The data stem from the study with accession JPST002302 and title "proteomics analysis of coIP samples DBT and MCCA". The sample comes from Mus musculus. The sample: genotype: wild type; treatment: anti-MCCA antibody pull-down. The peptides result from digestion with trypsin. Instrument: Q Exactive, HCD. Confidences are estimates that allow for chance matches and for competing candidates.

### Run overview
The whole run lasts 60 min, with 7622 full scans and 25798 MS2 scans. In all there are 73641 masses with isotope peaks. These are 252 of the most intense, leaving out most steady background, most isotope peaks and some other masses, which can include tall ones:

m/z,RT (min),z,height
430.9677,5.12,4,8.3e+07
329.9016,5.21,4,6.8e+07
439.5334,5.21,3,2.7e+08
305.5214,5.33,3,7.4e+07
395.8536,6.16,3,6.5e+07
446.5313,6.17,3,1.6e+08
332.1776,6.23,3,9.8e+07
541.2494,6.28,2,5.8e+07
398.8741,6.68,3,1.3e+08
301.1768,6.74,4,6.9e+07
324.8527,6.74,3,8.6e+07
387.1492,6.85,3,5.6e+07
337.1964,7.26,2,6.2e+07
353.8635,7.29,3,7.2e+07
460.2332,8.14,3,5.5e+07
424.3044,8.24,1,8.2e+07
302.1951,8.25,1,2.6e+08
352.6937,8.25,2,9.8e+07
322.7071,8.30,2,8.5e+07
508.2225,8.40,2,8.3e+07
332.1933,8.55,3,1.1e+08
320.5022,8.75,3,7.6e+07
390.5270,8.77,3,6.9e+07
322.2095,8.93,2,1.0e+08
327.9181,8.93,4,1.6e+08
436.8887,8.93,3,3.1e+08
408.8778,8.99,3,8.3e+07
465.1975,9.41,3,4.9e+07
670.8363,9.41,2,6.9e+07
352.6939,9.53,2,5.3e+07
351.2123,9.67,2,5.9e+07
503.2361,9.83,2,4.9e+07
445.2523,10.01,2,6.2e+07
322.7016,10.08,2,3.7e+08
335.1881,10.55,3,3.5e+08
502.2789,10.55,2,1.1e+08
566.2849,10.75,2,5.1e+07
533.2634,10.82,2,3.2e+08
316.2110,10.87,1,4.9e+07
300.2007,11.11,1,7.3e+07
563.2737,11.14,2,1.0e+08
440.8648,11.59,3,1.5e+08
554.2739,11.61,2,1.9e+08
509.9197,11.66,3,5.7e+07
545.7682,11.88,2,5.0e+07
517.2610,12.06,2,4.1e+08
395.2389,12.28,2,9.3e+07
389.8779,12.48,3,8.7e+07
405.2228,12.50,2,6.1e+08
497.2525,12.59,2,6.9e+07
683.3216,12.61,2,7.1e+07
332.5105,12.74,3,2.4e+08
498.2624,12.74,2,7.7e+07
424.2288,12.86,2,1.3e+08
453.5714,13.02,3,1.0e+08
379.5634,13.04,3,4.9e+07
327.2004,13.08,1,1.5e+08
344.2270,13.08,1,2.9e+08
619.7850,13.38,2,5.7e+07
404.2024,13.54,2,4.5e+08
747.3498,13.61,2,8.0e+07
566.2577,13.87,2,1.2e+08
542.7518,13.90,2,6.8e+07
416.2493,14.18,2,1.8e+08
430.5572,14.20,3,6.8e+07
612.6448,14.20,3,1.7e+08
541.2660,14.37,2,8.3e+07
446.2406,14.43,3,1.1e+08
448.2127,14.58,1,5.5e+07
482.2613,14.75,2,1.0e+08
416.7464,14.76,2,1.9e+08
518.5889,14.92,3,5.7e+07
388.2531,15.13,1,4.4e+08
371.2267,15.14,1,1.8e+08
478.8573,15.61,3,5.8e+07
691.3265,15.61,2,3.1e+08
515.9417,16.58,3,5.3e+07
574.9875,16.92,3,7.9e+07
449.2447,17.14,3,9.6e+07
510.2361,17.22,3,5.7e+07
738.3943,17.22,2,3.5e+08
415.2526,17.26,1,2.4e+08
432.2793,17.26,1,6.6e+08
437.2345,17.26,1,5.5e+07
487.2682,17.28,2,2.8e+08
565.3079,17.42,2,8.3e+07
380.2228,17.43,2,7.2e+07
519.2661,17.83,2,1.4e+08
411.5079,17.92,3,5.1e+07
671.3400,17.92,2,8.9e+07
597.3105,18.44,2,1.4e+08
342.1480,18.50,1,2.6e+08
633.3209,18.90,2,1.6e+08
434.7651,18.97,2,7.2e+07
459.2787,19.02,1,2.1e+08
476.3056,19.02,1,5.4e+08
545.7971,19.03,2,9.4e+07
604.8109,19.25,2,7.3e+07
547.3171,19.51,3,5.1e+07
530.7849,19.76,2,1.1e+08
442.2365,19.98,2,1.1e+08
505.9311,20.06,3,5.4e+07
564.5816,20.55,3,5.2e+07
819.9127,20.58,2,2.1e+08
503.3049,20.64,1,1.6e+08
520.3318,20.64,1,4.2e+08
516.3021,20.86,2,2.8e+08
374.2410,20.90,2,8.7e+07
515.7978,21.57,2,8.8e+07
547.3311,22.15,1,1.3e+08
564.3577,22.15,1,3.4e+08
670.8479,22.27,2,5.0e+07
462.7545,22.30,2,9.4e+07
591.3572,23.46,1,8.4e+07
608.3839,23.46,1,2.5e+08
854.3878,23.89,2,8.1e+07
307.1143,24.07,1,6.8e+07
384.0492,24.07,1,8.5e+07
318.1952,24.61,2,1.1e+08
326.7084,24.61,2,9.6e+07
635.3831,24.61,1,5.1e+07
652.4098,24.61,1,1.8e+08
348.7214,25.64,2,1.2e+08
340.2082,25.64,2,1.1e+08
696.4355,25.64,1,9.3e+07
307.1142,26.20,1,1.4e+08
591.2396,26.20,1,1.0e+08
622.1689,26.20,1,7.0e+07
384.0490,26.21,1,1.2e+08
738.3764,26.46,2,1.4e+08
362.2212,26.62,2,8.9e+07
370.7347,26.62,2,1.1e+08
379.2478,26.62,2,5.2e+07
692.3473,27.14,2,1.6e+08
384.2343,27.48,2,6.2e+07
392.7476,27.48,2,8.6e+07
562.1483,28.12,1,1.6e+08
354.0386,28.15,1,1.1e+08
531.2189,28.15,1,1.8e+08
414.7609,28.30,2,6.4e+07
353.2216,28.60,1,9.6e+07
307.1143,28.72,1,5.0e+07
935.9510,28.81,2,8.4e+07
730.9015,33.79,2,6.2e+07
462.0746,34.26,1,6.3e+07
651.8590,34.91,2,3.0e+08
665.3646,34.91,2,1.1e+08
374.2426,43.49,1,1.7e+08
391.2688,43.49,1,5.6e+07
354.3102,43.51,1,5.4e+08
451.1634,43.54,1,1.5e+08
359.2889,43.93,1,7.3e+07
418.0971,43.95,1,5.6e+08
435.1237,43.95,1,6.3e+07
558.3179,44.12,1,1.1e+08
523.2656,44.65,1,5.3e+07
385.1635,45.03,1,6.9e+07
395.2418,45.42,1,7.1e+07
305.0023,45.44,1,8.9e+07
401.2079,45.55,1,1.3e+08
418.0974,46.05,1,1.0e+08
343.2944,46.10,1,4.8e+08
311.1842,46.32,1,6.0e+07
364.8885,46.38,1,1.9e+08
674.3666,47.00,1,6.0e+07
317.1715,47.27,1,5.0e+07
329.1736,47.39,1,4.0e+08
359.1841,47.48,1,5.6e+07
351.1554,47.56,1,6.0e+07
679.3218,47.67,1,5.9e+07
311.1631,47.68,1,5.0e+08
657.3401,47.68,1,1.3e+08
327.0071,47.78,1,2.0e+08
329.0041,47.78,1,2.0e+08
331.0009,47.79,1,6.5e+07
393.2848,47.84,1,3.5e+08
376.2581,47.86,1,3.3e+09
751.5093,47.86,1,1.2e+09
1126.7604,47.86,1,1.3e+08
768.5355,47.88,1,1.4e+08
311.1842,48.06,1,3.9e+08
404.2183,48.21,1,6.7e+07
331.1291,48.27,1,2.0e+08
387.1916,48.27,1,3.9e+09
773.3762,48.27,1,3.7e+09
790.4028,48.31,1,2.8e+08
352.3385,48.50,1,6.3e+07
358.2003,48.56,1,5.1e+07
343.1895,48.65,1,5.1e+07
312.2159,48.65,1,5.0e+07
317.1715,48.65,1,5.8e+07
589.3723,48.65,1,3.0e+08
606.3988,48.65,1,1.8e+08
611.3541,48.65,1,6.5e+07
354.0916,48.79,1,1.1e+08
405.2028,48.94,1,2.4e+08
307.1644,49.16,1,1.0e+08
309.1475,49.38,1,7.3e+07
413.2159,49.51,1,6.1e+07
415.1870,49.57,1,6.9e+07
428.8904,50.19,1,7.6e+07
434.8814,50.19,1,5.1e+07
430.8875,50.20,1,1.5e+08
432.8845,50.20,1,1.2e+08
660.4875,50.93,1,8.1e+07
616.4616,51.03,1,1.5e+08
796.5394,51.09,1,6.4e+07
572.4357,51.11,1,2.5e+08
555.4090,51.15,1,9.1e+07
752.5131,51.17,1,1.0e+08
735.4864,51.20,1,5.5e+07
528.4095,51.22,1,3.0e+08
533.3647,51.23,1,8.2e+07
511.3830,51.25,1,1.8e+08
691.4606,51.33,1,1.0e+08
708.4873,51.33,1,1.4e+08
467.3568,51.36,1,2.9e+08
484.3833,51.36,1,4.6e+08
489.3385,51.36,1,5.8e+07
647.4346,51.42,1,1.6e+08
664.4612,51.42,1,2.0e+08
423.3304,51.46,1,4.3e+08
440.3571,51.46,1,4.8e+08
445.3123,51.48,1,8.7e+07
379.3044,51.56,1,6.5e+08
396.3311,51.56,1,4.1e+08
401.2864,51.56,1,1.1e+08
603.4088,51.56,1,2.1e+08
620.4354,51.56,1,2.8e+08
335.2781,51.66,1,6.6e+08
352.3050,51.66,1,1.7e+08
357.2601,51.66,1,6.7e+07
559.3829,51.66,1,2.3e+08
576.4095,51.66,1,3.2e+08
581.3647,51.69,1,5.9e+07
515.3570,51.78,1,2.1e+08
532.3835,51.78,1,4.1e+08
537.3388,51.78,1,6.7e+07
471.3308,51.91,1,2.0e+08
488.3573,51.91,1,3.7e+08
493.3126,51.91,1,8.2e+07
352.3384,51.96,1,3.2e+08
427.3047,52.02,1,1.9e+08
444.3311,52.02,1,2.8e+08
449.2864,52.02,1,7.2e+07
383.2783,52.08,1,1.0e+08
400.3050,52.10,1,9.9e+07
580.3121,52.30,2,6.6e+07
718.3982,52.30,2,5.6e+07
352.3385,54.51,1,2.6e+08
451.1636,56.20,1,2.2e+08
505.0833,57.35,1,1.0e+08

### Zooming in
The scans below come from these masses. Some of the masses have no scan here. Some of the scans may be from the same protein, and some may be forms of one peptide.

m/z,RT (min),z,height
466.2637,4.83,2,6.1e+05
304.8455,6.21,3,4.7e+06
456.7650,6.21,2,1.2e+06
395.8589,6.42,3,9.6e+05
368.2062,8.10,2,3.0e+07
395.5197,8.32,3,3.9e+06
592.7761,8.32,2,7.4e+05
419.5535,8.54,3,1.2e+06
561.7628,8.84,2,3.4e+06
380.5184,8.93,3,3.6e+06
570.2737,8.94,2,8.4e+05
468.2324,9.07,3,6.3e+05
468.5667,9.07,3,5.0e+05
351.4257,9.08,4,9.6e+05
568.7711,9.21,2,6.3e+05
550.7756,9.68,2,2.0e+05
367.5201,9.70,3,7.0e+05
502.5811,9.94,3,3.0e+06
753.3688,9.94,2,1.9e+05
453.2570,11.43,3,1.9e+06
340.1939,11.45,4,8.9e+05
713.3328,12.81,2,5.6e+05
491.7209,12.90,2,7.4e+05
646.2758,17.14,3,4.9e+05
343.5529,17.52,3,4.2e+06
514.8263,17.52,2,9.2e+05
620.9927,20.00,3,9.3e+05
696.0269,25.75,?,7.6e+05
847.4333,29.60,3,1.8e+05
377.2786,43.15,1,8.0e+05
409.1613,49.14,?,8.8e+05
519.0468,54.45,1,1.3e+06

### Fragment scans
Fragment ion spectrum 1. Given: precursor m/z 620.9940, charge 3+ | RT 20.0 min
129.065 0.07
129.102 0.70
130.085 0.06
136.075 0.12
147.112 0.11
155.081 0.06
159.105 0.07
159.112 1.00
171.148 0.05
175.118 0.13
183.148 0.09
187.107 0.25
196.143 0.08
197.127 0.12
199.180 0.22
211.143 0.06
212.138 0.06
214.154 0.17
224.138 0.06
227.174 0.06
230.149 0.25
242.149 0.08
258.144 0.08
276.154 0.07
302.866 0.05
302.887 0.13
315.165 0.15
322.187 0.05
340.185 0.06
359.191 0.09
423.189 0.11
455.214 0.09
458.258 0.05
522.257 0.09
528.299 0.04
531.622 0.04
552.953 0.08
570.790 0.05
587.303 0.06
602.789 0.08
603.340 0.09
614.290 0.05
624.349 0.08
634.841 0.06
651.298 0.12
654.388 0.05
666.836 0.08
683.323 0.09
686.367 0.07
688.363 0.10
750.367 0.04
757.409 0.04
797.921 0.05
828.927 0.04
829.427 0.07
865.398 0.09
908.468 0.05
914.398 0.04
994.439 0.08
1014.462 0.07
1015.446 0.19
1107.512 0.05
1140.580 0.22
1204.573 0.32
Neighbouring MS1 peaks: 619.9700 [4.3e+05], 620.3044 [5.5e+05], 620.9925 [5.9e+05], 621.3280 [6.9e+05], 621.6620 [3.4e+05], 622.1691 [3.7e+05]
Call: SVQITKPLEDVEVM[+15.9949]EK (very high, 99%)
Protein: non-specific serine/threonine protein kinase (Obscn, J9JIB2)
Labelled peaks:
ion	m/z
y1	147.112
y2	276.154
y3	423.189
y4	522.257
y5	651.298
y6	750.367
y7	865.398
y8	994.439
y9	1107.512
y10	1204.573
y10²⁺	602.789
y11²⁺	666.836
b2	187.107
b3	315.165
y1-H2O	129.102
y1-NH3	130.085
y2-H2O	258.144
y3-CH4SO	359.191
y4-CH4SO	458.258
y5-CH4SO	587.303
y6-CH4SO	686.367
y10-CH4SO	1140.580
y10-CH4SO²⁺	570.790
y11-CH4SO²⁺	634.841
y14-H2O²⁺	828.927
a2	159.112
internal-PLE	340.185
internal-PLED	455.214
internal-PLEDVE	683.323
y14-H2O²⁺ 13C	829.427

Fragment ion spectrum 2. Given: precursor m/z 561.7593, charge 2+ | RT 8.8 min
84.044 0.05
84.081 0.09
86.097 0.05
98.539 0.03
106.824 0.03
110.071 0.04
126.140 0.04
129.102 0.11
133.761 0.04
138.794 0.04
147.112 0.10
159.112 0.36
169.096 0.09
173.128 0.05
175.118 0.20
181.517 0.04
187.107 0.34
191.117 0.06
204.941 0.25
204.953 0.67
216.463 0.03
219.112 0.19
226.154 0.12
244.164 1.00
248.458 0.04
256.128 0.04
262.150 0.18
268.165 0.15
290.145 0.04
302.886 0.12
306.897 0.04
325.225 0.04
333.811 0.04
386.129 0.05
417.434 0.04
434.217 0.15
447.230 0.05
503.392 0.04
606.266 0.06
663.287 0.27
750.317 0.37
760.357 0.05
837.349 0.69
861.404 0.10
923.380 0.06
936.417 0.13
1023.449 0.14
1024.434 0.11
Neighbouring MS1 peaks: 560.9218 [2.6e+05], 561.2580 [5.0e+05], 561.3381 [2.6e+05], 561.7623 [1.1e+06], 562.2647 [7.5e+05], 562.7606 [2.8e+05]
Call: VSVSSGGDC[+57.0215]VR (high, 90%)
Protein: Laminin subunit alpha-2 (Lama2, Q60675)
Labelled peaks:
ion	m/z
y1	175.118
y3	434.217
y5	606.266
y6	663.287
y7	750.317
y8	837.349
y9	936.417
y10	1023.449
b2	187.107
b2-H2O	169.096
b3-H2O	268.165
a2	159.112

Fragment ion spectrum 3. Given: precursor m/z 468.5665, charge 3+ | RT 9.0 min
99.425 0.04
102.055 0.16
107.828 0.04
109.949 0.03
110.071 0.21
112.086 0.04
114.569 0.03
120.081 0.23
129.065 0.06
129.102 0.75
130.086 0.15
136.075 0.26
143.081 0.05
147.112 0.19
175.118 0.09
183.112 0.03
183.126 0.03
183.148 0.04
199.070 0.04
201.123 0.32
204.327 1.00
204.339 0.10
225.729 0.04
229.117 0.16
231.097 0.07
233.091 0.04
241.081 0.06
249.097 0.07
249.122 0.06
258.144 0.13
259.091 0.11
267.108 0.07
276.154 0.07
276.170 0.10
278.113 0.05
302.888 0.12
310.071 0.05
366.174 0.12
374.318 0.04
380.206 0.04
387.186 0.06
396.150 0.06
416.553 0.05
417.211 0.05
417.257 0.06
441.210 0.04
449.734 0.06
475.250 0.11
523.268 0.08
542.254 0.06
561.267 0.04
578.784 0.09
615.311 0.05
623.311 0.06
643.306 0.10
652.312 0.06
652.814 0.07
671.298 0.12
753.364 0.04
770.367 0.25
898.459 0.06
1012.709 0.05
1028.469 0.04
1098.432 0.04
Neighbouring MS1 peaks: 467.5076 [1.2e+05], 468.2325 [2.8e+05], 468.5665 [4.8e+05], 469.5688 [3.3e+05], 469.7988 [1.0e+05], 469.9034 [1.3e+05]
Call: VEEFKVEHEEK with an M+1 precursor (very high, 99%)
Protein: Isoform 3 of Titin (Ttn, A2ASS6-3)
Labelled peaks:
ion	m/z
y1	147.112
y2	276.154
y4	542.254
y5	671.298
y6	770.367
y7	898.459
y7²⁺	449.734
y8²⁺	523.268
y10²⁺	652.312
b2	229.117
y1-H2O	129.102
y1-NH3	130.086
y2-H2O	258.144
y3-H2O	387.186
y9-H2O²⁺	578.784
y10-H2O²⁺	643.306
b5-H2O	615.311
a2	201.123
internal-VEH	366.174
internal-EHE	396.150
imm E	102.055
imm H	110.071
imm F	120.081
y10²⁺ 13C	652.814

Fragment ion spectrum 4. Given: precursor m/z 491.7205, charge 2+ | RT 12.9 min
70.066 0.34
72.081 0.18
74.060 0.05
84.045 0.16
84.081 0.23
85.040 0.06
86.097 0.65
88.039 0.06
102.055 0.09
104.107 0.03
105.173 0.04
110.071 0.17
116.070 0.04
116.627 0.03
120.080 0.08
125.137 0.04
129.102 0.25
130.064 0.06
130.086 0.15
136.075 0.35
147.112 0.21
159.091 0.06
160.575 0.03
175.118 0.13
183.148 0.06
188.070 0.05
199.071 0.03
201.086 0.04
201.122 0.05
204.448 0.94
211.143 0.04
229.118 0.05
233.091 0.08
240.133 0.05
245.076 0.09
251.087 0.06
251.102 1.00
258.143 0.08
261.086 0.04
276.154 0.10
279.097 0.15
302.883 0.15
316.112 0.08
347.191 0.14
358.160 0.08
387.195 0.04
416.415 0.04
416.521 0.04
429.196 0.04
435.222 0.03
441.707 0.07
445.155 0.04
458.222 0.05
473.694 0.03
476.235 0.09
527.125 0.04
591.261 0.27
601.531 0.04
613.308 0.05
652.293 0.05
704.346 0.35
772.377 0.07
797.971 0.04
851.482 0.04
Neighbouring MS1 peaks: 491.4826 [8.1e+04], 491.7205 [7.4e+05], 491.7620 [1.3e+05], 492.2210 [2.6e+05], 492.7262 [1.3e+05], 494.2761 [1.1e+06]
Call: DYIDEAEK (very high, 99%)
Protein: Laminin subunit alpha-2 (Lama2, Q60675)
Labelled peaks:
ion	m/z
y1	147.112
y2	276.154
y3	347.191
y4	476.235
y5	591.261
y6	704.346
b2	279.097
y1-H2O	129.102
y1-NH3	130.086
y2-H2O	258.143
y4-H2O	458.222
b2-H2O	261.086
a1	88.039
a2	251.102
internal-EA	201.086
internal-ID-CO	201.122
internal-ID	229.118
internal-DE	245.076
internal-DEA	316.112
internal-IDE	358.160
internal-IDEA	429.196
internal-DEAE	445.155
imm E-H2O	84.045
imm K-NH3	84.081
imm L/I	86.097
imm E	102.055
imm Y	136.075

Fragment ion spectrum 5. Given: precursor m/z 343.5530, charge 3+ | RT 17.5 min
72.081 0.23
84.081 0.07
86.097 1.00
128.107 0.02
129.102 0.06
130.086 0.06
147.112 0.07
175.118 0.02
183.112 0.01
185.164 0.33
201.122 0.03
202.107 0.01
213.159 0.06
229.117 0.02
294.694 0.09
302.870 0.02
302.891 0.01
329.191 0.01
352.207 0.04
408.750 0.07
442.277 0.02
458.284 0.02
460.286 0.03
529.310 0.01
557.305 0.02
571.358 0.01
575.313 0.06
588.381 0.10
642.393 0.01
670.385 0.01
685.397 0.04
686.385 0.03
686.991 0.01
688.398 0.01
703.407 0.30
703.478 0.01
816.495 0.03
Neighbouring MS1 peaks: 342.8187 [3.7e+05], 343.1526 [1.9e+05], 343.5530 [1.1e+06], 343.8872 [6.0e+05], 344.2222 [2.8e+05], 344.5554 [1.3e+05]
Call: LDVLKNKAK (high, 90%)
Labelled peaks:
ion	m/z
y1	147.112
y4	460.286
y5	588.381
y5²⁺	294.694
y8²⁺	458.284
b2	229.117
y1-H2O	129.102
y1-NH3	130.086
y4-H2O	442.277
y5-NH3	571.358
a2	201.122
internal-VL-CO	185.164
internal-VL	213.159
imm V	72.081
imm K-NH3	84.081
imm L/I	86.097

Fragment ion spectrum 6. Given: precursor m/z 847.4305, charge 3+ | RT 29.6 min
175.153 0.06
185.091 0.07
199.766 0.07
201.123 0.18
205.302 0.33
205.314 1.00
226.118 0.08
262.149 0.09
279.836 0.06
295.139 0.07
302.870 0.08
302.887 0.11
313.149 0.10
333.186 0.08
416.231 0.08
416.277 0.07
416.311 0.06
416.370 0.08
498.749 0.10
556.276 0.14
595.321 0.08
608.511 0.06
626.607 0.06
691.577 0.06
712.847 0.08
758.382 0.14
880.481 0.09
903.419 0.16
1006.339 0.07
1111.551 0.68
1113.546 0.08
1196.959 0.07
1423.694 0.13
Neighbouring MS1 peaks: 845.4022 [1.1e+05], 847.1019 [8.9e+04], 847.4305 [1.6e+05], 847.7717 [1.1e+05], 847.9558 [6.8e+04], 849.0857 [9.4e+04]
Call: SLLLGSM[+15.9949]GLEVPSQPQQYYVASR with an M+1 precursor (high, 90%)
Protein: Sorbin and SH3 domain containing 1 (Sorbs1, A0A668KLG2)
Labelled peaks:
ion	m/z
y2	262.149
y3	333.186
y5	595.321
y6	758.382
y9	1111.551
y9²⁺	556.276
y12	1423.694
y20²⁺	1113.546
b2	201.123
y8-H2O²⁺	498.749
internal-PSQ-H2O	295.139
internal-PSQ	313.149

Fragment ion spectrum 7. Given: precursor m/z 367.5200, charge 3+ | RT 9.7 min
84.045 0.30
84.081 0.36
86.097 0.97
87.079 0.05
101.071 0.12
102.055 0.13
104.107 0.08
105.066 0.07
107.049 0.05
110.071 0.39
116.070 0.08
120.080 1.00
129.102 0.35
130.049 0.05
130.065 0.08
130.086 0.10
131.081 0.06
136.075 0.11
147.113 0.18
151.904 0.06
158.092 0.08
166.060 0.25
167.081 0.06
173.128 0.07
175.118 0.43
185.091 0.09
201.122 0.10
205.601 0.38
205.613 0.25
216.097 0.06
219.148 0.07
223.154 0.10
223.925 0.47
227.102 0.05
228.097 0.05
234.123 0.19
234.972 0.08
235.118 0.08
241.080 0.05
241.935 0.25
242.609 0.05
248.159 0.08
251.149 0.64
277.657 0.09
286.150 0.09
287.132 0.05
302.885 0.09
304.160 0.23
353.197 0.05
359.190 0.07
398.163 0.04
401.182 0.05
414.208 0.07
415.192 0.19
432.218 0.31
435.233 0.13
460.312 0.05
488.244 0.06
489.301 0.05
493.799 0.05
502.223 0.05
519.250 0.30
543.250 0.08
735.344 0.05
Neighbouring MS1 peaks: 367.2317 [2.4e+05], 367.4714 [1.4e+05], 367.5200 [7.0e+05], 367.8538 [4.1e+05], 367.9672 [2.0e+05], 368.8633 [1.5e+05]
Call: IHPSFSQER (very high, 99%)
Protein: Isoform 3 of Titin (Ttn, A2ASS6-3)
Labelled peaks:
ion	m/z
y1	175.118
y2	304.160
y3	432.218
y4	519.250
b2	251.149
b4	435.233
y1-NH3	158.092
y2-H2O	286.150
y2-NH3	287.132
y3-H2O	414.208
y3-NH3	415.192
y4-NH3	502.223
y6-H2O	735.344
a2	223.154
internal-PS-H2O	167.081
internal-PS	185.091
internal-SQ	216.097
internal-HP	235.118
imm E-H2O	84.045
imm L/I	86.097
imm Q	101.071
imm E	102.055
imm H	110.071
imm F	120.080

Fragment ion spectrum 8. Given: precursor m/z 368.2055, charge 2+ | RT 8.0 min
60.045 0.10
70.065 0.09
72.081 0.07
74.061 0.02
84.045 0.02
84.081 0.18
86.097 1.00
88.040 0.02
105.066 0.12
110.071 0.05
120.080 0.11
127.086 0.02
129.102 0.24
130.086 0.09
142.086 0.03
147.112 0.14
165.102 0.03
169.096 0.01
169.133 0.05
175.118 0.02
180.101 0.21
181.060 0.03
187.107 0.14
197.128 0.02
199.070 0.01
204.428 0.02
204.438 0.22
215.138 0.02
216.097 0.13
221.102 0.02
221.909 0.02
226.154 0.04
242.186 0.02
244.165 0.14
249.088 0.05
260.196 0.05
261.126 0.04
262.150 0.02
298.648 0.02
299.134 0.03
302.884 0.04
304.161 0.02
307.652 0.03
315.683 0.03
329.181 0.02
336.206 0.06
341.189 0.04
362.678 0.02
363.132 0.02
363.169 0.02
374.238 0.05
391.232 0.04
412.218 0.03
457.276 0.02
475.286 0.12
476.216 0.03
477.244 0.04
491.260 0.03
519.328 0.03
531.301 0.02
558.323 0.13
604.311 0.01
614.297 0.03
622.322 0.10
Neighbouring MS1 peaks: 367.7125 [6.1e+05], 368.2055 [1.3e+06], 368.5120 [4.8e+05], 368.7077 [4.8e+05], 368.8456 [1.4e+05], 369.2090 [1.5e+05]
Call: IM[+15.9949]ASGIK (high, 95%)
Protein: PR domain zinc finger protein 2 (Prdm2, A2A7B5)
Labelled peaks:
ion	m/z
y1	147.112
y2	260.196
y5	475.286
y6	622.322
b2	261.126
b5	476.216
y1-H2O	129.102
y1-NH3	130.086
y2-H2O	242.186
y5-H2O	457.276
y6-CH4SO	558.323
y6-H2O	604.311
b2-CH4SO	197.128
b5-CH4SO	412.218
precursor-CH4SO²⁺	336.206
internal-ASG	216.097
internal-ASGI	329.181
internal-M[+15.9949]ASG	363.132
imm S	60.045
imm K-NH3	84.081
imm L/I	86.097

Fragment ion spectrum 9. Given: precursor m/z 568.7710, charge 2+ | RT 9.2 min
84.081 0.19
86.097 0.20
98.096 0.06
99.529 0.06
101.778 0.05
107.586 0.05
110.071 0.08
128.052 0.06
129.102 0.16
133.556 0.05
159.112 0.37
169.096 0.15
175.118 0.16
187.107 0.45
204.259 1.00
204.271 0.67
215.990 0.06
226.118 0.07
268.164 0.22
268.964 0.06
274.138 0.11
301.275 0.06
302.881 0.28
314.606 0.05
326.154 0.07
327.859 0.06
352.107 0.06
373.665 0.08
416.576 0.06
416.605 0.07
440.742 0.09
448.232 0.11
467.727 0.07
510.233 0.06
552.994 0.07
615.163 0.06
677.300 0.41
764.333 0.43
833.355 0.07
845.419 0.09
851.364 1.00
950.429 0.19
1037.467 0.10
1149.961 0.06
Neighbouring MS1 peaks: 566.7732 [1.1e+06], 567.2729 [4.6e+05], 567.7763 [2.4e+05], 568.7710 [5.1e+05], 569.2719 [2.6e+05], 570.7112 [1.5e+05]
Compared with scan 2, the neutral mass is about 14.02 Da heavier. The peaks in common include scan 2's b2 and y1. Moved by the same mass: scan 2's y3 to 448.232, y6 to 677.300, y7 to 764.333, y8 to 851.364, y9 to 950.429.
Call: VSVSSGGDC[+71.0371]VR (moderate, 75%); anything else (very low, 25%)
Protein: Laminin subunit alpha-2 (Lama2, Q60675), if the peptide is right
Labelled peaks:
ion	m/z
y1	175.118
y3	448.232
y6	677.300
y7	764.333
y8	851.364
y9	950.429
y10	1037.467
b2	187.107
y7-H2O²⁺	373.665
y8-H2O	833.355
y10-H2O²⁺	510.233
b2-H2O	169.096
b3-H2O	268.164
a2	159.112
internal-SVS	274.138

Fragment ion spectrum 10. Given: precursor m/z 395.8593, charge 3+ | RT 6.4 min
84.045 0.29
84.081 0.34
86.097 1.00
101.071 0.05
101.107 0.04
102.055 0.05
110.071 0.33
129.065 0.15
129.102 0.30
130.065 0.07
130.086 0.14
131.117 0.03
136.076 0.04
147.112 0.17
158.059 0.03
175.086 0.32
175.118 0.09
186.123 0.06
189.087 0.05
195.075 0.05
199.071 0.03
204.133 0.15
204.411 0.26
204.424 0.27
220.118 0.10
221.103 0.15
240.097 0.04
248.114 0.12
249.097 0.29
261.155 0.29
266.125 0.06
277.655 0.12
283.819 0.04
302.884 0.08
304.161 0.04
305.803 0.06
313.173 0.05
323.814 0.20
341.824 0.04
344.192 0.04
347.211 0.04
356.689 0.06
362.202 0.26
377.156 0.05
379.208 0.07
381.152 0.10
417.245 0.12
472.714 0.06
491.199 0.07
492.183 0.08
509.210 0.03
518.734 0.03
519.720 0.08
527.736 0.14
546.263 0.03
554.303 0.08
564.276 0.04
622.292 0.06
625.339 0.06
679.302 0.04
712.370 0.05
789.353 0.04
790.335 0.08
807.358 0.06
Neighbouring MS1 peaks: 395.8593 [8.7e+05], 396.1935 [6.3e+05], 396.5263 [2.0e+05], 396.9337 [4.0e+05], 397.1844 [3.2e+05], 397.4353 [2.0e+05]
Call: unassigned

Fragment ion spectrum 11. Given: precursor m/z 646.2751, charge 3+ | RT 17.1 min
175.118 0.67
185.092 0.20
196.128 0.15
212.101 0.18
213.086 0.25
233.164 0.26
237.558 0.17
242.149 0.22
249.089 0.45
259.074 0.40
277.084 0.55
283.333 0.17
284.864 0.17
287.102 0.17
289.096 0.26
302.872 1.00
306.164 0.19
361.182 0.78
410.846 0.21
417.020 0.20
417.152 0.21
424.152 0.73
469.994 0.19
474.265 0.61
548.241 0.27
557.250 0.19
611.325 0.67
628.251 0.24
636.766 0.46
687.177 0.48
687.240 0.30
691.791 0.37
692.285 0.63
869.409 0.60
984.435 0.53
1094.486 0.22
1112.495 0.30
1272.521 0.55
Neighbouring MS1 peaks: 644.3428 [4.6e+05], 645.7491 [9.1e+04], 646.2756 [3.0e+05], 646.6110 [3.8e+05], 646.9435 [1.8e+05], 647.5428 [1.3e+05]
Call: M[+15.9949]EFLQC[+57.0215]QDEEHIGER (very high, 99%)
Protein: Isoform 3 of Titin (Ttn, A2ASS6-3)
Labelled peaks:
ion	m/z
y1	175.118
y3	361.182
y4	474.265
y5	611.325
y5²⁺	306.164
y7	869.409
y8	984.435
y9	1112.495
y10	1272.521
y10²⁺	636.766
b2	277.084
b3	424.152
y9-H2O	1094.486
y9-NH3²⁺	548.241
y10-NH3²⁺	628.251
y11-H2O²⁺	691.791
y11-NH3²⁺	692.285
b2-CH4SO	213.086
b2-H2O	259.074
a2	249.089
internal-LQ	242.149
internal-QC[+57.0215]	289.096
internal-QC[+57.0215]Q	417.152

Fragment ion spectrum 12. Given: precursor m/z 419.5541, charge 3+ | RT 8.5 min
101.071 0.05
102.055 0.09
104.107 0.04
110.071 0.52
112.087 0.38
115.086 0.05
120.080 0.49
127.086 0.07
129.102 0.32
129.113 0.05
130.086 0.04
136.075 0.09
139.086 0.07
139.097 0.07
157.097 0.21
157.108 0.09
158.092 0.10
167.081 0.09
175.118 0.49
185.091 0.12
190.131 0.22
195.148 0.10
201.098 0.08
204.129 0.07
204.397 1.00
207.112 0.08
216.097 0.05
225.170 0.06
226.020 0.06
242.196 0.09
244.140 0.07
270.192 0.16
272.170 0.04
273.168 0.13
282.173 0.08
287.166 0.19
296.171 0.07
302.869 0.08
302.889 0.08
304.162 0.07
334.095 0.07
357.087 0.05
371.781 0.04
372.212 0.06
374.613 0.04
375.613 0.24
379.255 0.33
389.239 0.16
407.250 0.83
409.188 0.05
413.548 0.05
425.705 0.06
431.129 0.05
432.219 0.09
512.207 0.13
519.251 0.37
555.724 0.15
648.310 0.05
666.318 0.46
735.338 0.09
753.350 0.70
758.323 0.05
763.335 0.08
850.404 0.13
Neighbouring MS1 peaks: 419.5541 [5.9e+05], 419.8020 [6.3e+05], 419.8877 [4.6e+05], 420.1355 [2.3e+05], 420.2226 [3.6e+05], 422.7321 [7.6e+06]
Relative to scan 7, the neutral mass is about 156.10 Da heavier. Recurring here: that scan's y1, y2, y3 and y4. Shifted by that mass: scan 7's b2 to 407.250 (b3 here).
Call: RIHPSFSQER (very high, 99%)
Protein: Isoform 3 of Titin (Ttn, A2ASS6-3)
Labelled peaks:
ion	m/z
y1	175.118
y2	304.162
y3	432.219
y4	519.251
y5	666.318
y6	753.350
y7	850.404
y7²⁺	425.705
b2	270.192
b3	407.250
b3²⁺	204.129
b5²⁺	296.171
y1-H2O	157.108
y1-NH3	158.092
y5-H2O	648.310
y6-H2O	735.338
b2-NH3²⁺	127.086
b3-H2O	389.239
b4-NH3²⁺	244.140
b5-H2O²⁺	287.166
a1	129.113
a2	242.196
a3	379.255
precursor-H2O³⁺	413.548
internal-PS-CO	157.097
internal-PS-H2O	167.081
internal-PS	185.091
internal-SQ	216.097
imm Q	101.071
imm E	102.055
imm H	110.071
imm R-NH3	112.087
imm F	120.080

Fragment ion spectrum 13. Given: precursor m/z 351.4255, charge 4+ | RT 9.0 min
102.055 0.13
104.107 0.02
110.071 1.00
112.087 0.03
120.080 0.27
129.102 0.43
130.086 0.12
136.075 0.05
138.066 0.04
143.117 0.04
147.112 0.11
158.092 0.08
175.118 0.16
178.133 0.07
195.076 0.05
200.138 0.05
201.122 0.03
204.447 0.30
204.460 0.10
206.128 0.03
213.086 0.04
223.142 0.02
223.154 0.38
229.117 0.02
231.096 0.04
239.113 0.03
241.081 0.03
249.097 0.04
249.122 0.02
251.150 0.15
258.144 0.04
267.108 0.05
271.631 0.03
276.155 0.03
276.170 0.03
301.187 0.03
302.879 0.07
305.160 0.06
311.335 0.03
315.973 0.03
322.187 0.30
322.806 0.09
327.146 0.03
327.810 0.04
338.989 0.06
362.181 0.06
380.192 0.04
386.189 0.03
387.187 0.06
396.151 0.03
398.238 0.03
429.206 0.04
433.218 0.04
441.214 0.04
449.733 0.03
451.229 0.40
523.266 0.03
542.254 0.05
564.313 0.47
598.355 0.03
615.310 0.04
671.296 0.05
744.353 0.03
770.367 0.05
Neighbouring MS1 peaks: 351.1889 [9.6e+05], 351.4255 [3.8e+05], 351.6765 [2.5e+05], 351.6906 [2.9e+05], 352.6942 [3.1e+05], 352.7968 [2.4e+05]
Call: VEEFKVEHEEK (very high, 99%)
Protein: Isoform 3 of Titin (Ttn, A2ASS6-3)
Labelled peaks:
ion	m/z
y1	147.112
y2	276.155
y4	542.254
y4²⁺	271.631
y5	671.296
y6	770.367
y7²⁺	449.733
y8²⁺	523.266
b2	229.117
y1-H2O	129.102
y1-NH3	130.086
y2-H2O	258.144
y3-H2O	387.187
y5-H2O²⁺	327.146
b5-H2O	615.310
a2	201.122
internal-EHE	396.151
imm E	102.055
imm H	110.071
imm F	120.080

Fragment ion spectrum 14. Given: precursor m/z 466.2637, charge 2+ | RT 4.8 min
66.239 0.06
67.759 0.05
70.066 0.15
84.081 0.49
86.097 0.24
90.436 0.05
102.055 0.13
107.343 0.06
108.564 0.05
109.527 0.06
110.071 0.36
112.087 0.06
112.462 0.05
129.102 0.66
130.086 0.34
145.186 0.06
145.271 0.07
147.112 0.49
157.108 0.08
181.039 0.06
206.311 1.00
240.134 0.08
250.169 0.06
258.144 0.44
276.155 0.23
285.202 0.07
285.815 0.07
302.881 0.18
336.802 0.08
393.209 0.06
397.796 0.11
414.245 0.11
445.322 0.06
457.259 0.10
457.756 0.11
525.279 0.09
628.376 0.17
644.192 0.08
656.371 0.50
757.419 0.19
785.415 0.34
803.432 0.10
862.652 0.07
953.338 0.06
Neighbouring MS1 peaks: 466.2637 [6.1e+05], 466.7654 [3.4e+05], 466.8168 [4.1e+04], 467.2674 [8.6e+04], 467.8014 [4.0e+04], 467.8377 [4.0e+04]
Call: RKELEEK (low, 60%); anything else (low, 40%)
Protein: Myosin-6 (Myh6, Q02566) (or a close relative), if the peptide is right
Labelled peaks:
ion	m/z
y1	147.112
y2	276.155
b2	285.202
b3	414.245
b5	656.371
b6	785.415
b6²⁺	393.209
y1-H2O	129.102
y1-NH3	130.086
y2-H2O	258.144
a5	628.376
a6	757.419
precursor-H2O²⁺	457.259
imm K-NH3	84.081
imm L/I	86.097
imm E	102.055
imm R-NH3	112.087
precursor-H2O²⁺ 13C	457.756

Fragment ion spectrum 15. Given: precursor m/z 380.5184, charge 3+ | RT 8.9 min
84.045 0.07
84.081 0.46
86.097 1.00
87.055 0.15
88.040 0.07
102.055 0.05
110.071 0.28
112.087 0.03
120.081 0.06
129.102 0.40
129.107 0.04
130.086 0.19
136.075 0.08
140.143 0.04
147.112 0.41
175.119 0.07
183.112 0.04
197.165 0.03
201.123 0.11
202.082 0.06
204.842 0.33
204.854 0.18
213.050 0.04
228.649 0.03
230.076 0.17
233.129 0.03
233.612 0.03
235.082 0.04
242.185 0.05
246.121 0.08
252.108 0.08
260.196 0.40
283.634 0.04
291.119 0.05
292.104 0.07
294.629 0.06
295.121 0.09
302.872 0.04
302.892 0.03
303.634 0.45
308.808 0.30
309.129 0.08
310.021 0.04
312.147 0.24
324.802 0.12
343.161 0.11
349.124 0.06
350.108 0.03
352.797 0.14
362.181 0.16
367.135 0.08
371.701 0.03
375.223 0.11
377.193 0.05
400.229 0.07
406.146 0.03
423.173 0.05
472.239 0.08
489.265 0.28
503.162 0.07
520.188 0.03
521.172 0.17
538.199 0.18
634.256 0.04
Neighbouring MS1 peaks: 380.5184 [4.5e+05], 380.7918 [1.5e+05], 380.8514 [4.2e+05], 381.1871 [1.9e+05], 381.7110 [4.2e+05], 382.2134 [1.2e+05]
Call: GNHNDLNDLK (very high, 99%)
Protein: Laminin subunit alpha-2 (Lama2, Q60675)
Labelled peaks:
ion	m/z
y1	147.112
y2	260.196
y3	375.223
y4	489.265
b3	309.129
b4	423.173
b5	538.199
y1-H2O	129.102
y1-NH3	130.086
y2-H2O	242.185
y4-NH3	472.239
b3-H2O	291.119
b3-NH3	292.104
b4-NH3	406.146
b5-H2O	520.188
b5-NH3	521.172
b6-NH3	634.256
internal-ND-CO	202.082
internal-ND	230.076
internal-NH	252.108
internal-NDL	343.161
internal-HND	367.135
imm K-NH3	84.081
imm L/I	86.097
imm N	87.055
imm D	88.040
imm H	110.071

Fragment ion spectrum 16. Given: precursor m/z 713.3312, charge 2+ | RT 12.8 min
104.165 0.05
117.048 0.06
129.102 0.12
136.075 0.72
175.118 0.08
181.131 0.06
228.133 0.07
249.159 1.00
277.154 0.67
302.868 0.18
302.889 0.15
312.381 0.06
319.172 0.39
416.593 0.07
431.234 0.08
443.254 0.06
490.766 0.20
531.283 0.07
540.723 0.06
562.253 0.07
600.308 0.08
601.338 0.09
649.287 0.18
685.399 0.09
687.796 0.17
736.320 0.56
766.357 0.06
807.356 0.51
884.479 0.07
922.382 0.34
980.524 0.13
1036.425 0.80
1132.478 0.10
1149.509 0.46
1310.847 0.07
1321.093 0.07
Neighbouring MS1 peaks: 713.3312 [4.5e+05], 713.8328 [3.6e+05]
Call: LYINDASSQDSGR (very high, 99%)
Protein: Isoform 3 of Titin (Ttn, A2ASS6-3)
Labelled peaks:
ion	m/z
y1	175.118
y3	319.172
y5	562.253
y6	649.287
y7	736.320
y8	807.356
y9	922.382
y10	1036.425
y11	1149.509
b2	277.154
y11-NH3	1132.478
a2	249.159
internal-IN	228.133
imm Y	136.075

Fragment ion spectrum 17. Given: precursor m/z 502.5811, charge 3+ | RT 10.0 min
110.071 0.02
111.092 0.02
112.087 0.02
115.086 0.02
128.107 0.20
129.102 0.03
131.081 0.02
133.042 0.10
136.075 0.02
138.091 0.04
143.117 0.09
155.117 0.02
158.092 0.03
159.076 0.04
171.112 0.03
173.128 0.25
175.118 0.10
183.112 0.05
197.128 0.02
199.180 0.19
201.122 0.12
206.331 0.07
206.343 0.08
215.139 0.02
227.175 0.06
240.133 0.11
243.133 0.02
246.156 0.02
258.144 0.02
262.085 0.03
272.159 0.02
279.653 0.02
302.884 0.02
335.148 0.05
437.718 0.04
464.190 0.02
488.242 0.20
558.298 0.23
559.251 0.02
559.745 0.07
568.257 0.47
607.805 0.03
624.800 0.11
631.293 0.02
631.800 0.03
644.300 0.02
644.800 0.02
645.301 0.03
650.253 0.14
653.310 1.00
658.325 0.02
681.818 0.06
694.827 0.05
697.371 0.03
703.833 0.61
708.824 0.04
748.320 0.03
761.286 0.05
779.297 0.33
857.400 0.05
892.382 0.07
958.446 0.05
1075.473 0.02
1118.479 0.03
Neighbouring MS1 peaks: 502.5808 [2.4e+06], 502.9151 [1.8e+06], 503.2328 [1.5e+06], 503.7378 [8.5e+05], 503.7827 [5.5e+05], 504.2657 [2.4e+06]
Call: VTGLC[+57.0215]TC[+57.0215]RPGATGR (very high, 99%)
Protein: Laminin subunit alpha-2 (Lama2, Q60675)
Labelled peaks:
ion	m/z
y1	175.118
y6	558.298
y6²⁺	279.653
y8²⁺	437.718
y9²⁺	488.242
y10²⁺	568.257
y11²⁺	624.800
y12²⁺	653.310
y13²⁺	703.833
b2	201.122
b3	258.144
y1-NH3	158.092
y7-NH3	697.371
y8-NH3	857.400
y9-NH3	958.446
y10-NH3	1118.479
y10-H2O²⁺	559.251
y10-NH3²⁺	559.745
y12-H2O²⁺	644.300
y12-NH3²⁺	644.800
y13-H2O²⁺	694.827
b2-H2O	183.112
b3-H2O	240.133
a2	173.128
internal-TG-CO	131.081
internal-GL-CO	143.117
internal-TG	159.076
internal-GL	171.112
internal-C[+57.0215]T	262.085
internal-TGL	272.159
imm R-NH3	112.087
imm C(cam)	133.042
y12-NH3²⁺ 13C	645.301
Probably co-isolated: LLEGEEC[+57.0215]R [z=2] - b2 227.175, y2 335.148, y3 464.190, y5 650.253, y6 779.297, y7 892.382

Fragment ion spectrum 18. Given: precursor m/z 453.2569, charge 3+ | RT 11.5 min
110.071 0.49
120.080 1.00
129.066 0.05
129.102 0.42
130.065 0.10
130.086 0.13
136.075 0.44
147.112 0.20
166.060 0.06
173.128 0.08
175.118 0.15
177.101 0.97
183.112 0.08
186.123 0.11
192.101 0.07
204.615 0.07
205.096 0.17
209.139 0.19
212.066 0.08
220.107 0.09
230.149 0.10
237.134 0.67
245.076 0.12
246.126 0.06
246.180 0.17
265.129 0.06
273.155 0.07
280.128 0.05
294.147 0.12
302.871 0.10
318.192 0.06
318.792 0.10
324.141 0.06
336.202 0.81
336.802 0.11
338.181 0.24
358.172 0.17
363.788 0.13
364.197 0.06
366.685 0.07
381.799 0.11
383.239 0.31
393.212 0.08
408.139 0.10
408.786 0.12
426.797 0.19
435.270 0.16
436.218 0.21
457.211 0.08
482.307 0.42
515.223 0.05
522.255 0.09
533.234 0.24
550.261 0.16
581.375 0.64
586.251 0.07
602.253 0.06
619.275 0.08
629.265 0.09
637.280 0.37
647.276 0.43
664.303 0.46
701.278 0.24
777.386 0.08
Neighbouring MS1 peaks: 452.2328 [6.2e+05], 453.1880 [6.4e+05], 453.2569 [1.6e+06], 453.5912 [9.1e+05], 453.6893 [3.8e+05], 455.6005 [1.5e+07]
Call: KGSYNNIVVHVK (very high, 99%)
Protein: Laminin subunit alpha-2 (Lama2, Q60675)
Labelled peaks:
ion	m/z
y1	147.112
y2	246.180
y3	383.239
y4	482.307
y5	581.375
b2	186.123
b3	273.155
b4	436.218
b5	550.261
b6	664.303
b7	777.386
y1-H2O	129.102
y1-NH3	130.086
b5-NH3	533.234
b6-NH3	647.276
b6-NH3²⁺	324.141
internal-VVH	336.202
internal-VVHV	435.270
imm H	110.071
imm Y	136.075

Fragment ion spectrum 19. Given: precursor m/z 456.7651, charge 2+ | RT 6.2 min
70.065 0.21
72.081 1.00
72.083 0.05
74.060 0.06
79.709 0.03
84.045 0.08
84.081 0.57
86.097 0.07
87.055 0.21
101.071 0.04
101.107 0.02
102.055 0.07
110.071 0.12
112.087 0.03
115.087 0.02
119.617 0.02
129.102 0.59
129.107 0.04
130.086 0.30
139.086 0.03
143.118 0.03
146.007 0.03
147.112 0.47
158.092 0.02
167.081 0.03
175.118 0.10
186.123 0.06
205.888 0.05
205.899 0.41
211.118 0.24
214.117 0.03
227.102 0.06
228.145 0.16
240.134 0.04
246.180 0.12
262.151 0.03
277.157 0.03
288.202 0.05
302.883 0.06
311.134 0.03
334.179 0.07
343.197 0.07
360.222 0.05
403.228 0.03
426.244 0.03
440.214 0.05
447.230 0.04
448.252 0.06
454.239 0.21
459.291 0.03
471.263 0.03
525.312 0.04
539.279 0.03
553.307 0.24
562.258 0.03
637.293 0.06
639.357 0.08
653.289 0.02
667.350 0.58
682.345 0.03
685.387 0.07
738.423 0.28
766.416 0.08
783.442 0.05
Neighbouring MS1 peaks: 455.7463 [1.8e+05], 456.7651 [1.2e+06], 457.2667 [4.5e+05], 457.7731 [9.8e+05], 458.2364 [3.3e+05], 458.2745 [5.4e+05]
Call: ARPEVNVK (very high, 99%)
Protein: Laminin subunit alpha-2 (Lama2, Q60675)
Labelled peaks:
ion	m/z
y1	147.112
y2	246.180
y3	360.222
y4	459.291
y6	685.387
y6²⁺	343.197
b2	228.145
b4	454.239
b5	553.307
b5²⁺	277.157
b6	667.350
b6²⁺	334.179
b7	766.416
y1-H2O	129.102
y1-NH3	130.086
b2-NH3	211.118
a4	426.244
a5	525.312
a6	639.357
a7	738.423
precursor-NH3²⁺	448.252
internal-VN-CO	186.123
internal-VN	214.117
internal-PE	227.102
internal-PEVN	440.214
internal-PEVNV	539.279
imm P	70.065
imm V	72.081
imm E-H2O	84.045
imm K-NH3	84.081
imm N	87.055
imm K	101.107
imm E	102.055
imm R-NH3	112.087

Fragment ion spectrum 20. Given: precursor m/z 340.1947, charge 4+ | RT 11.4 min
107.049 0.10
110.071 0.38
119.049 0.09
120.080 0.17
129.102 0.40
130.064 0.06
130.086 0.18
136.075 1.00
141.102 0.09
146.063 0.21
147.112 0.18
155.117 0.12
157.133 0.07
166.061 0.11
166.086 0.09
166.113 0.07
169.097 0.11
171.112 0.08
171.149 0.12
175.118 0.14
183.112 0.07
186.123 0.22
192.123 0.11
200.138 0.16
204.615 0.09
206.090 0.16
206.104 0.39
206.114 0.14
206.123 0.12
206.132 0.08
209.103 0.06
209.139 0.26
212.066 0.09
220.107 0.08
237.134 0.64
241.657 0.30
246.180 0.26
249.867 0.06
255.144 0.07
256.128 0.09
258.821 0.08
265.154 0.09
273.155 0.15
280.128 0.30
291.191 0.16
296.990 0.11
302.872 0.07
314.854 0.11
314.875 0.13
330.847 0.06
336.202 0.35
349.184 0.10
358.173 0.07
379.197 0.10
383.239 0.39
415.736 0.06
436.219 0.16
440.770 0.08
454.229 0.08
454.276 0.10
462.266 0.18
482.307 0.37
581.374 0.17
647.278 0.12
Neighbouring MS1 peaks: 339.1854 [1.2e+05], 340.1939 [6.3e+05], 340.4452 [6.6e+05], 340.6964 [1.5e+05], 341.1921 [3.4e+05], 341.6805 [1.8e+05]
The same neutral mass as scan 18, in a different charge state and at about the same time. Shared peaks include that scan's b2, b3, b4, y1, y2, y3, y4 and y5.
Call: KGSYNNIVVHVK (very high, 99%)
Protein: Laminin subunit alpha-2 (Lama2, Q60675)
Labelled peaks:
ion	m/z
y1	147.112
y2	246.180
y3	383.239
y3²⁺	192.123
y4	482.307
y4²⁺	241.657
y5	581.374
y5²⁺	291.191
b2	186.123
b3	273.155
b4	436.219
y1-H2O	129.102
y1-NH3	130.086
b2-NH3	169.097
b3-H2O	255.144
b3-NH3	256.128
b6-NH3	647.278
internal-VH-CO	209.139
internal-VH	237.134
internal-VVH	336.202
imm H	110.071
imm Y	136.075

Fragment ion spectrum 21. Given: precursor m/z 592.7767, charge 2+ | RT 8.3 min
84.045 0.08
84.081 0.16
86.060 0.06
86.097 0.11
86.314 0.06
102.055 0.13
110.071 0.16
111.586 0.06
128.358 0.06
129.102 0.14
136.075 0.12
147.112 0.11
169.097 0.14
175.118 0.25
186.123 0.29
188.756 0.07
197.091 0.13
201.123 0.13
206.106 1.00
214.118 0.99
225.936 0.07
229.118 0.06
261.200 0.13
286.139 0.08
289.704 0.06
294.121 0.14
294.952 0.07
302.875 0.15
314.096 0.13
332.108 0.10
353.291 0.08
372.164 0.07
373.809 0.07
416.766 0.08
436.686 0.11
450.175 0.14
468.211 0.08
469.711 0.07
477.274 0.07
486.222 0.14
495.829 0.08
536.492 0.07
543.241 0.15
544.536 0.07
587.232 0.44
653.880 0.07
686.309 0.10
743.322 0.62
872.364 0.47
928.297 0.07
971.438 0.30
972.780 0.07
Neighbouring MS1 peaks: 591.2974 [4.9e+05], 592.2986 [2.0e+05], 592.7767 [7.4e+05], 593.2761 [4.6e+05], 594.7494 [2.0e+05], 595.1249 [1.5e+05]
Call: VNVEGVHC[+57.0215]DR (very high, 99%)
Protein: Laminin subunit alpha-2 (Lama2, Q60675)
Labelled peaks:
ion	m/z
y1	175.118
y3	450.175
y4	587.232
y6	743.322
y6²⁺	372.164
y7	872.364
y7²⁺	436.686
y8	971.438
y8²⁺	486.222
y9²⁺	543.241
b2	214.118
b2-NH3	197.091
a2	186.123
internal-VE-CO	201.123
internal-VE	229.118
internal-VEG	286.139
imm E-H2O	84.045
imm E	102.055
imm H	110.071

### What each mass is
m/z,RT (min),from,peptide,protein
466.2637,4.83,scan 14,RKELEEK (uncertain),"Myh6 (or a close relative), if the peptide is right"
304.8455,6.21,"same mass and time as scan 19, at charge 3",ARPEVNVK,Lama2
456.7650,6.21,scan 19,ARPEVNVK,Lama2
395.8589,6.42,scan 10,unknown,-
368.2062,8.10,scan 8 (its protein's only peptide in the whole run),IM[+15.9949]ASGIK,Prdm2 (rests on one peptide)
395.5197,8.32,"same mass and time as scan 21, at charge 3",VNVEGVHC[+57.0215]DR,Lama2
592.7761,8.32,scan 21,VNVEGVHC[+57.0215]DR,Lama2
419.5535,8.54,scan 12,RIHPSFSQER,Ttn
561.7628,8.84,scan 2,VSVSSGGDC[+57.0215]VR,Lama2
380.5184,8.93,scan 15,GNHNDLNDLK,Lama2
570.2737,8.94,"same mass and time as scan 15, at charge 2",GNHNDLNDLK,Lama2
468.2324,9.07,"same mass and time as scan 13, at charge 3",VEEFKVEHEEK,Ttn
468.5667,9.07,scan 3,VEEFKVEHEEK with an M+1 precursor,Ttn
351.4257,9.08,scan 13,VEEFKVEHEEK,Ttn
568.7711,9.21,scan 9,VSVSSGGDC[+71.0371]VR (uncertain),"Lama2, if the peptide is right"
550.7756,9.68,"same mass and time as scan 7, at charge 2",IHPSFSQER,Ttn
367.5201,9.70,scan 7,IHPSFSQER,Ttn
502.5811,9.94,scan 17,VTGLC[+57.0215]TC[+57.0215]RPGATGR,Lama2
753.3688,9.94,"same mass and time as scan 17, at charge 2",VTGLC[+57.0215]TC[+57.0215]RPGATGR,Lama2
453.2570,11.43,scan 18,KGSYNNIVVHVK,Lama2
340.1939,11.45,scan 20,KGSYNNIVVHVK,Lama2
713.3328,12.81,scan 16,LYINDASSQDSGR,Ttn
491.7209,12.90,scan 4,DYIDEAEK,Lama2
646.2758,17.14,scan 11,M[+15.9949]EFLQC[+57.0215]QDEEHIGER,Ttn
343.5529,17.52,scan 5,LDVLKNKAK,-
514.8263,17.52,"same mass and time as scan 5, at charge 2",LDVLKNKAK,-
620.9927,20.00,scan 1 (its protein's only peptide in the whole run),SVQITKPLEDVEVM[+15.9949]EK,Obscn (rests on one peptide)
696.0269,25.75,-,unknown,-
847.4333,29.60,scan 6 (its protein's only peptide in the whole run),SLLLGSM[+15.9949]GLEVPSQPQQYYVASR with an M+1 precursor,Sorbs1 (rests on one peptide)
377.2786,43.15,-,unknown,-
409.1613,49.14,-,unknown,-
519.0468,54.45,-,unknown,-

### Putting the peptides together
- Scans 2, 4, 15, 17, 18, 19, 20 and 21: 7 peptides of Laminin subunit alpha-2 (Lama2, Q60675). These scans cover residues 1134-1143, 1538-1551, 1929-1936, 1986-1995, 2142-2152, 2160-2171 and 2479-2486 of its 3118 residues. Scan 9 may belong here too.
- Scans 3, 7, 11, 12, 13 and 16: 5 peptides of Isoform 3 of Titin (Ttn, A2ASS6-3). These scans cover residues 3876-3886, 4027-4036, 4172-4184 and 4308-4322 of its 5508 residues.